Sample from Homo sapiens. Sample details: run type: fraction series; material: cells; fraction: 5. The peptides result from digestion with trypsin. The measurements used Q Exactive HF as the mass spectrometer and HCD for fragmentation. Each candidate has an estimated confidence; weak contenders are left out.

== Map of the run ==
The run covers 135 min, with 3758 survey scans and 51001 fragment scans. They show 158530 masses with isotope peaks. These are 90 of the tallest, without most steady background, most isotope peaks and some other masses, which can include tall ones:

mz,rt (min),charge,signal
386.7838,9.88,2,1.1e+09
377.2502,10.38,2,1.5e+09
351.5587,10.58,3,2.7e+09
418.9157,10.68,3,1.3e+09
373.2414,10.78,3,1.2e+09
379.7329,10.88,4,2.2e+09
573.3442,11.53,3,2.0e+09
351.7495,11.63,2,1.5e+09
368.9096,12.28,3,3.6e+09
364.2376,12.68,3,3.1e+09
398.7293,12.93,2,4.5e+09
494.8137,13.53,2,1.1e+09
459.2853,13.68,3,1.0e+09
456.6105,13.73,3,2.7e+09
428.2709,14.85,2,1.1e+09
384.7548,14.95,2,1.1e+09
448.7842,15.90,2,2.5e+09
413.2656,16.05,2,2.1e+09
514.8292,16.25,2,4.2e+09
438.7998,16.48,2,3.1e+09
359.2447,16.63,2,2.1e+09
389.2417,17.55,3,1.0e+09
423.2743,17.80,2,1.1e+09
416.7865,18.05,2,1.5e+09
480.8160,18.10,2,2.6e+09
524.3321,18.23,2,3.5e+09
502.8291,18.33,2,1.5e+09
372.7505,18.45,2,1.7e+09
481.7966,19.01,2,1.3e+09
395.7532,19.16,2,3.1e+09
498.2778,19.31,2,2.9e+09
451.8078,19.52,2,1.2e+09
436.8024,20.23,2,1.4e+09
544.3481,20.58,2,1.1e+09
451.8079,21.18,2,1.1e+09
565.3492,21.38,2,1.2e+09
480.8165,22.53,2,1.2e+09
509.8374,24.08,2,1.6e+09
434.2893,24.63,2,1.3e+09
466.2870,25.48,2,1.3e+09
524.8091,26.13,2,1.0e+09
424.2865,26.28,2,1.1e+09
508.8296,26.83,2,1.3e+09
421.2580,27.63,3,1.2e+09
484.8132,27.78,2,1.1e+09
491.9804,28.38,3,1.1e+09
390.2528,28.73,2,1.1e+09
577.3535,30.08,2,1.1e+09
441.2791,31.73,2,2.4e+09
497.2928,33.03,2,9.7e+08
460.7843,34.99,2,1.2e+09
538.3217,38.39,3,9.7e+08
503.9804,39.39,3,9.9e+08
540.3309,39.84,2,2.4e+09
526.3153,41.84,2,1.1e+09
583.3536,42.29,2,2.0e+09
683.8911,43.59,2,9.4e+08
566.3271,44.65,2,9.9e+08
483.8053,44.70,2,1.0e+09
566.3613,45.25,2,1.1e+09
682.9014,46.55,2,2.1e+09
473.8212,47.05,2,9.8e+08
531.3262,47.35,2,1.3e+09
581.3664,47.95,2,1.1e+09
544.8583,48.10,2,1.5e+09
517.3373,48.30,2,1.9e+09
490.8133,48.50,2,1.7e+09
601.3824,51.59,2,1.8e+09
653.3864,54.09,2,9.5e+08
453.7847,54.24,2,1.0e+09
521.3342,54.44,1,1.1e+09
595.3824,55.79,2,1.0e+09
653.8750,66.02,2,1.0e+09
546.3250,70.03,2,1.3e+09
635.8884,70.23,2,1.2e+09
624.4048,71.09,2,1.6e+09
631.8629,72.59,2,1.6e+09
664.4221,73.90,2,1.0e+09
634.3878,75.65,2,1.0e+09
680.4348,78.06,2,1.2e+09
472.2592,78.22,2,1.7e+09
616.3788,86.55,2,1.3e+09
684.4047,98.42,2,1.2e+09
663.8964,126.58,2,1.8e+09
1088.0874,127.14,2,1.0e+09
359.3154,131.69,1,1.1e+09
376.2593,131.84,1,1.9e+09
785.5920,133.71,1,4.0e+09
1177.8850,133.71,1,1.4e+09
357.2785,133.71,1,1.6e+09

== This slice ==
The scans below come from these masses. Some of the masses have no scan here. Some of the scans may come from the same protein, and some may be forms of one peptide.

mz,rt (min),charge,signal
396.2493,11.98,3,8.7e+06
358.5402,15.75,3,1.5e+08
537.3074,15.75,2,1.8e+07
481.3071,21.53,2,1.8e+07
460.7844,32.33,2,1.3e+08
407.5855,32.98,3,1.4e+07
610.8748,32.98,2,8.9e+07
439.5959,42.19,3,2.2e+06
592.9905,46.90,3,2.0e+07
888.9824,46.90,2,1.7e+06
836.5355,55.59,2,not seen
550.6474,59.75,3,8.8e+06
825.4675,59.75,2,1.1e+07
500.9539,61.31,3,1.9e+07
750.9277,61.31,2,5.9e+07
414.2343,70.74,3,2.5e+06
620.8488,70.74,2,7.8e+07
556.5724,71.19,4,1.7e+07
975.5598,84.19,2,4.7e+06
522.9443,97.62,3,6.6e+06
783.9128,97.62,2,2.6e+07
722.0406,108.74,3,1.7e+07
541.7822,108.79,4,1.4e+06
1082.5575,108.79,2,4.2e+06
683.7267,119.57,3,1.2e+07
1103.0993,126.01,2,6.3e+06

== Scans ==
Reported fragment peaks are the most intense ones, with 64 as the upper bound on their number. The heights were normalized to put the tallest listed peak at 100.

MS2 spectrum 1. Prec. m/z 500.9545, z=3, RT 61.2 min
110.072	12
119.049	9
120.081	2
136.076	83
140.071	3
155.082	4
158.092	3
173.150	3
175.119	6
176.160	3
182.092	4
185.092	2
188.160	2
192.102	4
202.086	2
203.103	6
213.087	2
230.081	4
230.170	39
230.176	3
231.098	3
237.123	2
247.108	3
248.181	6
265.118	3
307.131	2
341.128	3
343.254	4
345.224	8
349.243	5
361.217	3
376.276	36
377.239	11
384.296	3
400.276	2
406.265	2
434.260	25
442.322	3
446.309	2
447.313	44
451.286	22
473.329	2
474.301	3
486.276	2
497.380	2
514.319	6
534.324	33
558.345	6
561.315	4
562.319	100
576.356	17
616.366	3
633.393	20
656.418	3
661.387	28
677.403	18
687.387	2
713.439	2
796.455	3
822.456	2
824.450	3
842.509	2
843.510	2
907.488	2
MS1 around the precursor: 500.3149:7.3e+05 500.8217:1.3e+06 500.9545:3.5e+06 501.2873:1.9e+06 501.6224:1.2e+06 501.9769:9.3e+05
Matched peaks: 120.081 is F immonium; 136.076 is Y immonium; 203.103 is int(TE-CO); 213.087 is int(TE-H2O); 230.170 is whole tag; 231.098 is int(TE); 237.123 is int(YT-CO); 247.108 is int(YT-H2O); 265.118 is int(YT); 349.243 is a1; 376.276 is y1; 377.239 is b1; 406.265 is a2; 434.260 is b2; 447.313 is y2; 534.324 is a3; 558.345 is y3-H2O; 562.319 is b3; 576.356 is y3; 633.393 is a4; 661.387 is b4; 677.403 is y4; 796.455 is a5; 822.456 is y5-H2O; 824.450 is b5; 907.488 is b6-H2O
Likeliest peptide: (tmt)-FGQVYTEAK(tmt)
Certainty: 0.99
From: Dolichyl-diphosphooligosaccharide--protein glycosyltransferase subunit STT3A (STT3A, P46977)

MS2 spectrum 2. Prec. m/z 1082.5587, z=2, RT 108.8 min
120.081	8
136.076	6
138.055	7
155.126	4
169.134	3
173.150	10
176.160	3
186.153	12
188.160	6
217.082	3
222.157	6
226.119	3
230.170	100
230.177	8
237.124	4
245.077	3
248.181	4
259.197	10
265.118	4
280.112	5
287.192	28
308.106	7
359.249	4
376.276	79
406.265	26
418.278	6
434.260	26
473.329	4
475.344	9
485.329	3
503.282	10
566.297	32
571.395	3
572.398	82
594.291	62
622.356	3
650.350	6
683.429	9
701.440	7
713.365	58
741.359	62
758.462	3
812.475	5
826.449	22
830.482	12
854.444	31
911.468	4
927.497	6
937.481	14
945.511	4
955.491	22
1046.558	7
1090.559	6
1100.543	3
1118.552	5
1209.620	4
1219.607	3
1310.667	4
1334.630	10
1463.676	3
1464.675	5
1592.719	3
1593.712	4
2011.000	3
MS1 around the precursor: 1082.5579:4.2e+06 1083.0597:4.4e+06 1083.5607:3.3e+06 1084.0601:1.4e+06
Matched peaks: 120.081 is F immonium; 136.076 is Y immonium; 217.082 is int(TD); 230.170 is whole tag; 237.124 is int(TY-CO); 245.077 is int(DE); 259.197 is a1; 265.118 is int(TY); 280.112 is int(FC(cam)-CO); 287.192 is b1; 308.106 is int(FC(cam)); 359.249 is y1-NH3; 376.276 is y1; 406.265 is a2; 434.260 is b2; 475.344 is y2; 566.297 is a3; 572.398 is y3; 594.291 is b3; 683.429 is y4-H2O; 701.440 is y4; 713.365 is a4; 741.359 is b4; 812.475 is y5-H2O; 826.449 is a5; 830.482 is y5; 854.444 is b5; 927.497 is y6-H2O; 937.481 is b6-H2O; 945.511 is y6; 955.491 is b6; 1046.558 is y7; 1090.559 is a7; 1100.543 is b7-H2O; 1118.552 is b7; 1209.620 is y8; 1219.607 is b8; 1310.667 is y9; 1334.630 is b9; 1463.676 is b10; 1464.675 is b10 iso1; 1592.719 is b11; 1593.712 is b11 iso1
Likeliest peptide: (tmt)-GFC(cam)FITYTDEEPVK(tmt)
Certainty: 0.99
From: Heterogeneous nuclear ribonucleoprotein D-like (HNRNPDL, O14979)

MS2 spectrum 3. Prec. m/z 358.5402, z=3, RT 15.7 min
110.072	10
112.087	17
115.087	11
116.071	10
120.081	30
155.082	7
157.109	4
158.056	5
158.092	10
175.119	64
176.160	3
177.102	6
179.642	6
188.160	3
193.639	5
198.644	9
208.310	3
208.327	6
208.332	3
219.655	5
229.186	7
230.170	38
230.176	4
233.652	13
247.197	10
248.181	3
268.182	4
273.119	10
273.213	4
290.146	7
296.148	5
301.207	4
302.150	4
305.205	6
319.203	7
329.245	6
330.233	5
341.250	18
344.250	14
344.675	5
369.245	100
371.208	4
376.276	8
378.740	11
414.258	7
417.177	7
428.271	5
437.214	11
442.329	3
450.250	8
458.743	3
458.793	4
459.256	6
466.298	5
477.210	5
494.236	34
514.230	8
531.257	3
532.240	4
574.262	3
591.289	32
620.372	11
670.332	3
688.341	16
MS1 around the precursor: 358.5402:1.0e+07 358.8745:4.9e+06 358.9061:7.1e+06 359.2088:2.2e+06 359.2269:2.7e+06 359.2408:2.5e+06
Matched peaks: 112.087 is R-NH3 immonium; 120.081 is F immonium; 155.082 is int(PG); 157.109 is y1-H2O; 158.092 is y1-NH3; 175.119 is y1; 193.639 is b1++; 230.170 is whole tag; 233.652 is b2-NH3++; 273.119 is y2-NH3; 290.146 is y2; 296.148 is y5++; 302.150 is int(PGF); 319.203 is b4++; 344.675 is y6++; 417.177 is int(PGFD); 437.214 is y3; 450.250 is b6++; 466.298 is b2-NH3; 477.210 is y4-NH3; 494.236 is y4; 514.230 is int(PPGFD); 574.262 is y5-NH3; 591.289 is y5; 620.372 is b4-NH3; 670.332 is y6-H2O; 688.341 is y6
Likeliest peptide: (tmt)-RPPGFDR
Certainty: 0.99
From: Dolichyl-diphosphooligosaccharide--protein glycosyltransferase subunit STT3A (STT3A, P46977)

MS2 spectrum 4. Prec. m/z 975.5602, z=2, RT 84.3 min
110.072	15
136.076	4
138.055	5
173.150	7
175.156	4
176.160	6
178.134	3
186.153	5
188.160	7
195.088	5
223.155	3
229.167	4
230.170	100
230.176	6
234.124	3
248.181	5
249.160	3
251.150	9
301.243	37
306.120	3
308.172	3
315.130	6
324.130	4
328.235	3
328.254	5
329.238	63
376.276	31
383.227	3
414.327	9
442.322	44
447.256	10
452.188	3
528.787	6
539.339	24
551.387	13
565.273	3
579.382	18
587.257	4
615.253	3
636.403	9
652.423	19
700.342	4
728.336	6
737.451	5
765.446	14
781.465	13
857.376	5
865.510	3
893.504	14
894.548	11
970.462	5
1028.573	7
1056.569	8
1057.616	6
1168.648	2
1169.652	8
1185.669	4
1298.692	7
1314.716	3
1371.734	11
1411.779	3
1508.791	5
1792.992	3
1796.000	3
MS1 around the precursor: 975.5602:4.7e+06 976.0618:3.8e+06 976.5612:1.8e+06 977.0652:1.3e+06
Matched peaks: 110.072 is H immonium; 136.076 is Y immonium; 195.088 is int(HG); 223.155 is int(LH-CO); 230.170 is whole tag; 251.150 is int(LH); 301.243 is a1; 306.120 is int(HGE-H2O); 308.172 is int(LHG); 315.130 is int(GEQ); 324.130 is int(HGE); 329.238 is b1; 376.276 is y1; 414.327 is a2; 442.322 is b2; 447.256 is b6++; 452.188 is int(HGEQ); 528.787 is b7++; 539.339 is y2; 551.387 is a3; 579.382 is b3; 636.403 is b4; 652.423 is y3; 737.451 is a5; 765.446 is b5; 781.465 is y4; 865.510 is a6; 893.504 is b6; 894.548 is y5; 1028.573 is a7; 1056.569 is b7; 1057.616 is y6; 1168.648 is y7-NH3; 1169.652 is b8; 1185.669 is y7; 1298.692 is b9; 1314.716 is y8; 1371.734 is y9; 1411.779 is b10; 1508.791 is y10
Likeliest peptide: (tmt)-VLHGEQYLELYK(tmt)
Certainty: 0.99
From: Peroxisomal multifunctional enzyme type 2 (HSD17B4, P51659)

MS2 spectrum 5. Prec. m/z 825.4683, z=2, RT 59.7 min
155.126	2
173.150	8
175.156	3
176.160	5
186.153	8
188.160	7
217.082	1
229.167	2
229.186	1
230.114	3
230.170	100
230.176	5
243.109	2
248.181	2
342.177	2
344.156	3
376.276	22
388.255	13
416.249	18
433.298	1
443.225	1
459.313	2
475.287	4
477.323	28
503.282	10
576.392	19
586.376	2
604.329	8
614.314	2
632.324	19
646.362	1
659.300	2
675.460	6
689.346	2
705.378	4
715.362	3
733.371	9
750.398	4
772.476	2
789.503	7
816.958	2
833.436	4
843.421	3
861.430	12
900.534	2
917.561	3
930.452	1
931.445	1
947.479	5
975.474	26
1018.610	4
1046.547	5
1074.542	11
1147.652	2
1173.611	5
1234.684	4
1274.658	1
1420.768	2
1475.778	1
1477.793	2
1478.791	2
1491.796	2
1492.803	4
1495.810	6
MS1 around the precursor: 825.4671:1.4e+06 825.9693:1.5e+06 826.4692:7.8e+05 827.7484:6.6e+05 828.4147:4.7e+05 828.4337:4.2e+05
Matched peaks: 217.082 is int(SE); 230.114 is int(TQ); 230.170 is whole tag; 243.109 is int(QN); 342.177 is int(QNV); 344.156 is int(TQN); 376.276 is y1; 388.255 is a1; 416.249 is b1; 443.225 is int(TQNV); 459.313 is y2-H2O; 475.287 is a2; 477.323 is y2; 503.282 is b2; 576.392 is y3; 604.329 is a3; 614.314 is b3-H2O; 632.324 is b3; 675.460 is y4; 705.378 is a4; 715.362 is b4-H2O; 733.371 is b4; 772.476 is y5-NH3; 789.503 is y5; 816.958 is precursor-NH3++; 833.436 is a5; 843.421 is b5-H2O; 861.430 is b5; 900.534 is y6-NH3; 917.561 is y6; 947.479 is a6; 975.474 is b6; 1018.610 is y7; 1046.547 is a7; 1074.542 is b7; 1147.652 is y8; 1173.611 is b8; 1234.684 is y9; 1274.658 is b9
Likeliest peptide: (tmt)-WSETQNVVTK(tmt)
Certainty: 0.99
From: Coiled-coil domain-containing protein 43 (CCDC43, Q96MW1)

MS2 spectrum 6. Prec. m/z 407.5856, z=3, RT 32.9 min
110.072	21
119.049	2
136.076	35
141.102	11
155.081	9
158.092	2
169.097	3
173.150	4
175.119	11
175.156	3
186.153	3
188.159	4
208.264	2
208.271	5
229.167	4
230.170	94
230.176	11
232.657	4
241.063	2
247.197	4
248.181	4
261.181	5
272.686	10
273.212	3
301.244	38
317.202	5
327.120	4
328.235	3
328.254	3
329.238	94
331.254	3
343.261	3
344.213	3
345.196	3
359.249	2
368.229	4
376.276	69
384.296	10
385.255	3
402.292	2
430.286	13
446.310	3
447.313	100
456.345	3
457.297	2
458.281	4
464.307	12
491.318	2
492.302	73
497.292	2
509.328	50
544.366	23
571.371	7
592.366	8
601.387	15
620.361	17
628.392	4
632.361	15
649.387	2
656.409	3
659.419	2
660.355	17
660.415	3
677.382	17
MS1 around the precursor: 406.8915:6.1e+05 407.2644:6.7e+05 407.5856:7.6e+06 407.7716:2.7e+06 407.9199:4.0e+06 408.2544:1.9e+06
Matched peaks: 136.076 is Y immonium; 141.102 is int(PA-CO); 155.081 is int(GP); 169.097 is int(PA); 230.170 is whole tag; 272.686 is y3++; 301.244 is a1; 329.238 is b1; 359.249 is y1-NH3; 376.276 is y1; 430.286 is y2-NH3; 447.313 is y2; 464.307 is a2; 492.302 is b2; 544.366 is y3; 592.366 is a3; 601.387 is y4; 620.361 is b3; 649.387 is a4; 660.355 is b4-NH3; 677.382 is b4
Likeliest peptide: (tmt)-VYQGPAK(tmt)
Certainty: 0.99
From: Peroxisomal multifunctional enzyme type 2 (HSD17B4, P51659)

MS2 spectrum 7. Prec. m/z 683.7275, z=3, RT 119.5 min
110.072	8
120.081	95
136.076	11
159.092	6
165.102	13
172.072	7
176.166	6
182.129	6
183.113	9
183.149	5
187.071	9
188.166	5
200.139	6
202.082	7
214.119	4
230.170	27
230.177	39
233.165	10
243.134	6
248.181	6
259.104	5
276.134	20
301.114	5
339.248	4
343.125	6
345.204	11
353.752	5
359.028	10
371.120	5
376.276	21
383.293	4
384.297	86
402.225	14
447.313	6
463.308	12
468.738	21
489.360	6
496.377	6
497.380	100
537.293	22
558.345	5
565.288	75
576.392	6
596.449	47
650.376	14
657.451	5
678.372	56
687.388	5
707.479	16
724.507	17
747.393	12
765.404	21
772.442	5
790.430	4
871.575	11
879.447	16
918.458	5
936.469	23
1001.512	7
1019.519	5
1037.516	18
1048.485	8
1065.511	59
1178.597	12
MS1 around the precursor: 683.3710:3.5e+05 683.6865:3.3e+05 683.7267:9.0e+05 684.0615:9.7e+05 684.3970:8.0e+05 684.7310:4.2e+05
Matched peaks: 230.170 is whole tag; 376.276 is y1; 463.308 is y2; 558.345 is b3; 576.392 is y3; 657.451 is y4-H2O; 687.388 is b4; 1001.512 is b8-H2O; 1019.519 is b8
Likeliest peptide: (tmt)-SIQESTGSIIEVLSK(tmt)
Certainty: 0.50
From: Peroxisomal multifunctional enzyme type 2 (HSD17B4, P51659), if the peptide is right

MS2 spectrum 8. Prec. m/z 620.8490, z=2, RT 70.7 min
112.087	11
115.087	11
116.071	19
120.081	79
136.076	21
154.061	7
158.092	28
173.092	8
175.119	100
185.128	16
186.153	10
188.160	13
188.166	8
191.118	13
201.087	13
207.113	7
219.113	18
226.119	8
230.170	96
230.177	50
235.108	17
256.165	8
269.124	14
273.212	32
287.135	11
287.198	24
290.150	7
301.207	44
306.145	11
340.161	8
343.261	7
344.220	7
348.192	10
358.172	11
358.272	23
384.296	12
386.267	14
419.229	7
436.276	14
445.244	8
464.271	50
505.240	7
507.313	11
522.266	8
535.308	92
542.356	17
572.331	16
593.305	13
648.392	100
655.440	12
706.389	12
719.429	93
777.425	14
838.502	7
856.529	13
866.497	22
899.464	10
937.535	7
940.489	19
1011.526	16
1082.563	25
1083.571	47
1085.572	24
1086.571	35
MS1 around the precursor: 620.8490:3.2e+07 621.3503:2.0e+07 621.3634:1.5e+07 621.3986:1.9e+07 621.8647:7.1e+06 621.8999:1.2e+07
Matched peaks: 112.087 is R-NH3 immonium; 120.081 is F immonium; 136.076 is Y immonium; 158.092 is y1-NH3; 173.092 is int(AE-CO); 175.119 is y1; 185.128 is int(AL); 191.118 is int(AF-CO); 201.087 is int(AE); 207.113 is int(YA-CO); 219.113 is int(AF); 230.170 is whole tag; 235.108 is int(YA); 256.165 is int(ALA); 273.212 is a1; 287.135 is y2-NH3; 290.150 is int(AFA); 301.207 is b1; 348.192 is int(YAL); 358.172 is y3-NH3; 419.229 is int(YALA); 436.276 is a2; 464.271 is b2; 505.240 is y4-NH3; 507.313 is a3; 522.266 is y4; 535.308 is b3; 593.305 is y5; 648.392 is b4; 706.389 is y6; 719.429 is b5; 777.425 is y7; 838.502 is a6; 866.497 is b6; 937.535 is b7; 940.489 is y8
Likeliest peptide: (tmt)-AYALAFAER
Certainty: 0.99
From: Peroxisomal multifunctional enzyme type 2 (HSD17B4, P51659)

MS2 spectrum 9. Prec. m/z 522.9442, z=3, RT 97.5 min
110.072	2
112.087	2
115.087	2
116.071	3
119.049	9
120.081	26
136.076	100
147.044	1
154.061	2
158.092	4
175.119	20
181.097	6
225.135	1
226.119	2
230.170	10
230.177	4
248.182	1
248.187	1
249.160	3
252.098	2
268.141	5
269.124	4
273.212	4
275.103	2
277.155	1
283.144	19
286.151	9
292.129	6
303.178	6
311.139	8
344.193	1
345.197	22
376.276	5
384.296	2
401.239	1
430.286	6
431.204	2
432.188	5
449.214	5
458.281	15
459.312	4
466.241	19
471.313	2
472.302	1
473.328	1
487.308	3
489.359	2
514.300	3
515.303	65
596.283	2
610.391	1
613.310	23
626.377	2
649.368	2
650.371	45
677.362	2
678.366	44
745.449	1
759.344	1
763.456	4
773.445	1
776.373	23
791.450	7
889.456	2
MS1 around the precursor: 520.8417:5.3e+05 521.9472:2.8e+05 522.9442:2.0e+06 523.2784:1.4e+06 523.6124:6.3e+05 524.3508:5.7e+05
Matched peaks: 112.087 is R-NH3 immonium; 120.081 is F immonium; 136.076 is Y immonium; 158.092 is y1-NH3; 175.119 is y1; 230.170 is whole tag; 249.160 is int(YI-CO); 277.155 is int(YI); 283.144 is int(YF-CO); 286.151 is y2-NH3; 292.129 is int(YQ); 303.178 is y2; 311.139 is int(YF); 345.197 is b1; 430.286 is a2; 449.214 is y3-NH3; 458.281 is b2; 466.241 is y3; 487.308 is a3; 515.303 is b3; 596.283 is y4-NH3; 613.310 is y4; 650.371 is a4; 678.366 is b4; 759.344 is y5-NH3; 763.456 is a5; 773.445 is b5-H2O; 776.373 is y5; 791.450 is b5; 889.456 is y6
Likeliest peptide: (tmt)-DLGYIYFYQR
Certainty: 0.99
From: Ubiquitin carboxyl-terminal hydrolase 5 (USP5, P45974)

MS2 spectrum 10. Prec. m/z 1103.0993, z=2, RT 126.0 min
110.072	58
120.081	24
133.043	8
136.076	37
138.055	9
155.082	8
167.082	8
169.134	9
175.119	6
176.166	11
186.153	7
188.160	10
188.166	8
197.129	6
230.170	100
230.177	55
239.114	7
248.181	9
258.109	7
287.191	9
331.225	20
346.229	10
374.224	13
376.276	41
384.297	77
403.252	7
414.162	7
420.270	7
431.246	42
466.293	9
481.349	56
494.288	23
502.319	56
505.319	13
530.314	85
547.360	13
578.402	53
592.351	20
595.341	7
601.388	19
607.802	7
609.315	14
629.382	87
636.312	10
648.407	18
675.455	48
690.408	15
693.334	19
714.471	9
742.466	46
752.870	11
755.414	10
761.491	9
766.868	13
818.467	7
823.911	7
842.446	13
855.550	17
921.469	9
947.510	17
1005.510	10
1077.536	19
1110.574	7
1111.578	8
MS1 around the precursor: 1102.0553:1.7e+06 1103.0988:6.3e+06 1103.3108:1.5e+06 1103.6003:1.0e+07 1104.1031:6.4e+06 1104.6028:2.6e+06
Matched peaks: 136.076 is Y immonium; 230.170 is whole tag; 287.191 is b1; 346.229 is a2; 374.224 is b2; 376.276 is y1; 403.252 is a3; 431.246 is b3; 502.319 is a4; 505.319 is y2; 530.314 is b4; 592.351 is y3; 601.388 is a5; 629.382 is b5; 714.471 is a6; 742.466 is b6; 755.414 is y4; 842.446 is y5; 855.550 is b7; 1005.510 is y6
Likeliest peptide: (tmt)-GSGVVIIMDVYSYSEK(tmt)
Certainty: 0.99
From: Peroxisomal multifunctional enzyme type 2 (HSD17B4, P51659)

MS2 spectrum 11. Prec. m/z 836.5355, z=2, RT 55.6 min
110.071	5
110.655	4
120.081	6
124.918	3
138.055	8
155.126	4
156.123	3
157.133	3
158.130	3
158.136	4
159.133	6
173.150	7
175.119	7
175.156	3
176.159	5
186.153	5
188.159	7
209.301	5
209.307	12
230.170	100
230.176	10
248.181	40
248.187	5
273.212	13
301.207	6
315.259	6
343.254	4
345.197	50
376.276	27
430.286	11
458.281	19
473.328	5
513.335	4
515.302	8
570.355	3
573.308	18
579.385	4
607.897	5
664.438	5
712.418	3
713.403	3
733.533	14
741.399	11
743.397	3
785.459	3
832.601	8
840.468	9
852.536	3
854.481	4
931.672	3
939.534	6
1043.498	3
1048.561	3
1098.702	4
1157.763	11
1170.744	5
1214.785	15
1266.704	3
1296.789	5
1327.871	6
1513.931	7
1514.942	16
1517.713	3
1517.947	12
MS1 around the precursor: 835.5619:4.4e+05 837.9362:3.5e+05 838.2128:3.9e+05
Matched peaks: 230.170 is whole tag; 345.197 is b1; 376.276 is y1; 430.286 is a2; 458.281 is b2; 515.302 is b3; 579.385 is y6++; 607.897 is y7++; 664.438 is y8++; 713.403 is a5; 733.533 is y2; 741.399 is b5; 832.601 is y3; 840.468 is b6; 931.672 is y4; 939.534 is b7; 1157.763 is y6; 1214.785 is y7; 1296.789 is b8; 1327.871 is y8
Likeliest peptide: (tmt)-DIGPEVVK(tmt)K(tmt)
Certainty: 0.99
From: Peroxisomal multifunctional enzyme type 2 (HSD17B4, P51659)

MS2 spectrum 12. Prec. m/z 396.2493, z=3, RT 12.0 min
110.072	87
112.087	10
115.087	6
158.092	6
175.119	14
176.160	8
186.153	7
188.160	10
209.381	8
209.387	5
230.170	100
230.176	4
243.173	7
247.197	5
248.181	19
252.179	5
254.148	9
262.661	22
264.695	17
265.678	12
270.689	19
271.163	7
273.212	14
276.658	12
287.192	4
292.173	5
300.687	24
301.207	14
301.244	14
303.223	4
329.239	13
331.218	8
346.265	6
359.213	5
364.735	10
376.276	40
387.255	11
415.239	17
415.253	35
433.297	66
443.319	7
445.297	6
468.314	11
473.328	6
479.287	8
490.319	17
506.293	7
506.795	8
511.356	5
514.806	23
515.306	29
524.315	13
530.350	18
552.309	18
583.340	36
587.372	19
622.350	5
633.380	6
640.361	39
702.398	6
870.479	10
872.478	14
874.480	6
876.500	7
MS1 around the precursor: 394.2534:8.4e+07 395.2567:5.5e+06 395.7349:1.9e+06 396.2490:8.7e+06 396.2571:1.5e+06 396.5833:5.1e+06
Matched peaks: 112.087 is R-NH3 immonium; 230.170 is whole tag; 243.173 is b2++; 265.678 is y3++; 292.173 is b3-NH3++; 300.687 is b3++; 301.244 is a1; 329.239 is b1; 376.276 is y1; 433.297 is y2; 468.314 is b2-NH3; 530.350 is y3; 583.340 is b3-NH3; 587.372 is y4; 640.361 is b4-NH3; 702.398 is y5
Likeliest peptide: (tmt)-VRDGPGK(tmt)
Certainty: 0.99
From: Ubiquitin carboxyl-terminal hydrolase 5 (USP5, P45974)

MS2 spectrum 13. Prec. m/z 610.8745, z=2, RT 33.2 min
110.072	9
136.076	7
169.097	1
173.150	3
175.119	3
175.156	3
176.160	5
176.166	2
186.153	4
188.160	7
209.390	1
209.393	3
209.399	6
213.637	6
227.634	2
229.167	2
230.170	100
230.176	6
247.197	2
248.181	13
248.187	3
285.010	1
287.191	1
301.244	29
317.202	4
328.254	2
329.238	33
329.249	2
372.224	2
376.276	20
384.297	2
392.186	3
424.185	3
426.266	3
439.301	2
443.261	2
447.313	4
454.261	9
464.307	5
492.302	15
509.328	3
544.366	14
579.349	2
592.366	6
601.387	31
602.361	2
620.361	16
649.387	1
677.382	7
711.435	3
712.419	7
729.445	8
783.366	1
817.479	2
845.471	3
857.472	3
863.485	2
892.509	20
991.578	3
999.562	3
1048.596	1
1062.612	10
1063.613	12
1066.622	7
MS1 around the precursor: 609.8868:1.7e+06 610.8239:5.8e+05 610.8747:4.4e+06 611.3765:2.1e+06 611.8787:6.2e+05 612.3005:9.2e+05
Same neutral mass as scan 6, in a different charge state and at about the same time. Shared peaks include scan 6's b1, b2, b3, b4, y1, y2, y3 and y4.
Matched peaks: 136.076 is Y immonium; 169.097 is int(PA); 230.170 is whole tag; 301.244 is a1; 329.238 is b1; 376.276 is y1; 447.313 is y2; 464.307 is a2; 492.302 is b2; 544.366 is y3; 592.366 is a3; 601.387 is y4; 602.361 is precursor-NH3++; 620.361 is b3; 649.387 is a4; 677.382 is b4; 712.419 is y5-NH3; 729.445 is y5; 817.479 is a6; 845.471 is b6; 892.509 is y6
Likeliest peptide: (tmt)-VYQGPAK(tmt)
Certainty: 0.99
From: Peroxisomal multifunctional enzyme type 2 (HSD17B4, P51659)

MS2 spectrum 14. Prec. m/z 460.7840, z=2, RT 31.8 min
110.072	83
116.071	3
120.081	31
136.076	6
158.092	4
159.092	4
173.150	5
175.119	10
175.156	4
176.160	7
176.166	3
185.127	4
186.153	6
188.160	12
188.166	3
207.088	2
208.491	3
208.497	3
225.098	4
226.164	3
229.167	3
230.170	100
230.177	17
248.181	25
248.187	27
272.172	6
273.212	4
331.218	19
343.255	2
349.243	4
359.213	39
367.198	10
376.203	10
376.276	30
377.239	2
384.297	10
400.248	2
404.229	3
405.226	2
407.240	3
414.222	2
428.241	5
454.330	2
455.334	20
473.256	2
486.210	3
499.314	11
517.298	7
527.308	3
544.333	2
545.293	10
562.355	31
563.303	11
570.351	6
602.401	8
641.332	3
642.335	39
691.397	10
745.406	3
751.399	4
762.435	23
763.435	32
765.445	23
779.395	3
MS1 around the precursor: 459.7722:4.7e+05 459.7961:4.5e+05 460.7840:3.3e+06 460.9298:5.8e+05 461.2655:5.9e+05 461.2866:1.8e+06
Matched peaks: -
Likeliest peptide: unidentified

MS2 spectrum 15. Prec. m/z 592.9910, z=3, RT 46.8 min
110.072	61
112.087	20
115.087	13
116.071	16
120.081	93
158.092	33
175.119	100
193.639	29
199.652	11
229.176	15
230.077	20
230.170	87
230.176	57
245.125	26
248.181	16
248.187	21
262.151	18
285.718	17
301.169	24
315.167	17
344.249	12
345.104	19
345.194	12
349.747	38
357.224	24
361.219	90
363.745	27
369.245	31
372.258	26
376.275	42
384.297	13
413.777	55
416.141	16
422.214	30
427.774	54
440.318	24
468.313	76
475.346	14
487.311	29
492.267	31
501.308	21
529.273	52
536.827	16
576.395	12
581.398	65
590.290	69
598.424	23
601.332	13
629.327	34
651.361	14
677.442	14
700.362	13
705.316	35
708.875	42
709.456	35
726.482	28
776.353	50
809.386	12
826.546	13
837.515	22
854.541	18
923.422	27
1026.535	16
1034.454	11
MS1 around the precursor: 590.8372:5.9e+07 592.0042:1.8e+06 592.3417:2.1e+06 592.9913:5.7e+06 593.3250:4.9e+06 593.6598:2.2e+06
Matched peaks: 112.087 is R-NH3 immonium; 120.081 is F immonium; 158.092 is y1-NH3; 175.119 is y1; 193.639 is b1++; 230.077 is int(DN); 230.170 is whole tag; 245.125 is y2-NH3; 262.151 is y2; 345.104 is int(DND); 361.219 is y3; 363.745 is b4++; 416.141 is int(ADND); 427.774 is b5++; 468.313 is b2-NH3; 501.308 is b6++; 536.827 is b7++; 581.398 is b3-NH3; 590.290 is y5; 598.424 is b3; 651.361 is b9++; 700.362 is b10-NH3++; 705.316 is y6; 708.875 is b10++; 709.456 is b4-NH3; 726.482 is b4; 776.353 is y7; 826.546 is a5; 837.515 is b5-NH3; 854.541 is b5; 923.422 is y8; 1034.454 is y9-NH3
Likeliest peptide: (tmt)-RVLQQFADNDVSR
Certainty: 0.99
From: Peroxisomal multifunctional enzyme type 2 (HSD17B4, P51659)

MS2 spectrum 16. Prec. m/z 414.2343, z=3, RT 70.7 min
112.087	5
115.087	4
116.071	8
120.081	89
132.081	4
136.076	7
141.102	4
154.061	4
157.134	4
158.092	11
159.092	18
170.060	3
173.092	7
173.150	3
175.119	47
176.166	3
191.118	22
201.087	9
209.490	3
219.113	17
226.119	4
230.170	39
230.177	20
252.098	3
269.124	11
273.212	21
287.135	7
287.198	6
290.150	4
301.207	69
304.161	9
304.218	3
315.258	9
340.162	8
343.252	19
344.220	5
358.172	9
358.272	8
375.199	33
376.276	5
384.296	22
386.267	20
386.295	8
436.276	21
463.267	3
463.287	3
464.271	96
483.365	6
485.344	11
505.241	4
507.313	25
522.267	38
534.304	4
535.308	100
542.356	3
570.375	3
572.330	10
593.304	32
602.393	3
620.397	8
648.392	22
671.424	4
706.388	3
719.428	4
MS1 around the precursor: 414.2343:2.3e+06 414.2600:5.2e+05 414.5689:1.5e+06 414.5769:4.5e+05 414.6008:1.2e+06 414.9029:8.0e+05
The same neutral mass as scan 8, at another charge and at about the same time. Shared peaks include that scan's b2, b3, b4, b5, y1, y4, y5 and y6.
Matched peaks: 112.087 is R-NH3 immonium; 120.081 is F immonium; 136.076 is Y immonium; 158.092 is y1-NH3; 173.092 is int(AE-CO); 175.119 is y1; 191.118 is int(AF-CO); 201.087 is int(AE); 219.113 is int(AF); 230.170 is whole tag; 273.212 is a1; 287.135 is y2-NH3; 290.150 is int(AFA); 301.207 is b1; 304.161 is y2; 358.172 is y3-NH3; 375.199 is y3; 436.276 is a2; 464.271 is b2; 505.241 is y4-NH3; 507.313 is a3; 522.267 is y4; 535.308 is b3; 593.304 is y5; 620.397 is a4; 648.392 is b4; 706.388 is y6; 719.428 is b5
Likeliest peptide: (tmt)-AYALAFAER
Certainty: 0.99
From: Peroxisomal multifunctional enzyme type 2 (HSD17B4, P51659)

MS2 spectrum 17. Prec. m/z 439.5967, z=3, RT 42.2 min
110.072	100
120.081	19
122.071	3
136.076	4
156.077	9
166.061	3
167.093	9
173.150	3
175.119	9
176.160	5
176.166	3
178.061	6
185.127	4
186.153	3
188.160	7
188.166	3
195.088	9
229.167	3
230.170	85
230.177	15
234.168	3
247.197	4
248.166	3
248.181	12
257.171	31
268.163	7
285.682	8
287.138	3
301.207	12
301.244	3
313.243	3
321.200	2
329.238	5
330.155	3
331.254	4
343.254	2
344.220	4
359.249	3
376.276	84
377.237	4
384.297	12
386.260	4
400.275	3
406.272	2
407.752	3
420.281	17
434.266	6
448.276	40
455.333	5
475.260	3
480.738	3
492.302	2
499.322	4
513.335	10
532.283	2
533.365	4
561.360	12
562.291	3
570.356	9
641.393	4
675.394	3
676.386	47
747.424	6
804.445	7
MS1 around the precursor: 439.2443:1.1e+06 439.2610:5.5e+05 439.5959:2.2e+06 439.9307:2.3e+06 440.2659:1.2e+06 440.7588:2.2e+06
Matched peaks: -
Likeliest peptide: no reliable match

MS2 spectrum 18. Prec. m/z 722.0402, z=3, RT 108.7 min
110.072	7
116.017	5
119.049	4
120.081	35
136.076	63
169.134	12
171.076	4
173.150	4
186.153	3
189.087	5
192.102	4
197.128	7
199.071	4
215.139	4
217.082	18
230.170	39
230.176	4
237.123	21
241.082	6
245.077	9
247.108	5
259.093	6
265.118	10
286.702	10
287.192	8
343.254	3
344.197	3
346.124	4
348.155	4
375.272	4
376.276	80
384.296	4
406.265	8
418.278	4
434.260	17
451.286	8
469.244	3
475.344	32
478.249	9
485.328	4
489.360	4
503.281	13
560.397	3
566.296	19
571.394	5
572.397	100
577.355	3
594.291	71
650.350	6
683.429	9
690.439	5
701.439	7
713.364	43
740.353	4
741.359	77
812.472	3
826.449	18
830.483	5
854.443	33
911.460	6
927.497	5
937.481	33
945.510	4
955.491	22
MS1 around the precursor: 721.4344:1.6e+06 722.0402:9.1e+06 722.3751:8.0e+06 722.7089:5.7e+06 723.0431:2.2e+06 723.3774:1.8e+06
The same neutral mass as scan 2, in a different charge state and at about the same time. Recurring here: that scan's b5, b6, y1, y2, y3, y4, y5 and y6.
Matched peaks: 120.081 is F immonium; 136.076 is Y immonium; 169.134 is int(PV-CO); 189.087 is int(TD-CO); 197.128 is int(PV); 199.071 is int(TD-H2O); 215.139 is int(IT); 217.082 is int(TD); 230.170 is whole tag; 237.123 is int(TY-CO); 241.082 is int(EE-H2O); 245.077 is int(DE); 247.108 is int(TY-H2O); 259.093 is int(EE); 265.118 is int(TY); 286.702 is y3++; 287.192 is b1; 346.124 is int(TDE); 376.276 is y1; 406.265 is a2; 434.260 is b2; 475.344 is y2; 566.296 is a3; 572.397 is y3; 594.291 is b3; 683.429 is y4-H2O; 701.439 is y4; 713.364 is a4; 741.359 is b4; 812.472 is y5-H2O; 826.449 is a5; 830.483 is y5; 854.443 is b5; 927.497 is y6-H2O; 937.481 is b6-H2O; 945.510 is y6; 955.491 is b6
Likeliest peptide: (tmt)-GFC(cam)FITYTDEEPVK(tmt)
Certainty: 0.99
From: Heterogeneous nuclear ribonucleoprotein D-like (HNRNPDL, O14979)

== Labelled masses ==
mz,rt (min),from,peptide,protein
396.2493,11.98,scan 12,(tmt)-VRDGPGK(tmt),USP5
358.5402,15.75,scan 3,(tmt)-RPPGFDR,STT3A
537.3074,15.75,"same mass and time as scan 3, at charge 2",(tmt)-RPPGFDR,STT3A
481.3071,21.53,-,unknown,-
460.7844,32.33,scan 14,unknown,-
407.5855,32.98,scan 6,(tmt)-VYQGPAK(tmt),HSD17B4
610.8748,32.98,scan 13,(tmt)-VYQGPAK(tmt),HSD17B4
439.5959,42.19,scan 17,unknown,-
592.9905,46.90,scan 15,(tmt)-RVLQQFADNDVSR,HSD17B4
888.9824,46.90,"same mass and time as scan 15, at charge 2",(tmt)-RVLQQFADNDVSR,HSD17B4
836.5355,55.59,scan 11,(tmt)-DIGPEVVK(tmt)K(tmt),HSD17B4
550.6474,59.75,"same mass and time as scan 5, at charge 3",(tmt)-WSETQNVVTK(tmt),CCDC43
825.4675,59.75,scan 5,(tmt)-WSETQNVVTK(tmt),CCDC43
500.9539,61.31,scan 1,(tmt)-FGQVYTEAK(tmt),STT3A
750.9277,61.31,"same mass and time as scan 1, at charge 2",(tmt)-FGQVYTEAK(tmt),STT3A
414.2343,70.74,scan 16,(tmt)-AYALAFAER,HSD17B4
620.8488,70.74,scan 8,(tmt)-AYALAFAER,HSD17B4
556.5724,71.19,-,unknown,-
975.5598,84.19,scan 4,(tmt)-VLHGEQYLELYK(tmt),HSD17B4
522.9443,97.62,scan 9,(tmt)-DLGYIYFYQR,USP5
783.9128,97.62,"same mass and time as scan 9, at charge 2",(tmt)-DLGYIYFYQR,USP5
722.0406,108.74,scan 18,(tmt)-GFC(cam)FITYTDEEPVK(tmt),HNRNPDL
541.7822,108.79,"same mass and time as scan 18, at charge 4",(tmt)-GFC(cam)FITYTDEEPVK(tmt),HNRNPDL
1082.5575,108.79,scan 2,(tmt)-GFC(cam)FITYTDEEPVK(tmt),HNRNPDL
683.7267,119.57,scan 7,(tmt)-SIQESTGSIIEVLSK(tmt) (uncertain),"HSD17B4, if the peptide is right"
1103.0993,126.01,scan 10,(tmt)-GSGVVIIMDVYSYSEK(tmt),HSD17B4

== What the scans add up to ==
- Scans 1 and 3: 2 peptides of Dolichyl-diphosphooligosaccharide--protein glycosyltransferase subunit STT3A (STT3A, P46977). These scans cover residues 647-662 of its 705 residues.
- Scans 4, 6, 8, 10, 11, 13, 15 and 16: 6 peptides of Peroxisomal multifunctional enzyme type 2 (HSD17B4, P51659). These scans cover residues 24-32, 404-415, 436-451, 543-555, 637-645 and 675-681 of its 736 residues. Scan 7 may belong here too.
- Scans 9 and 12: 2 peptides of Ubiquitin carboxyl-terminal hydrolase 5 (USP5, P45974). These scans cover residues 794-800 and 846-855 of its 858 residues.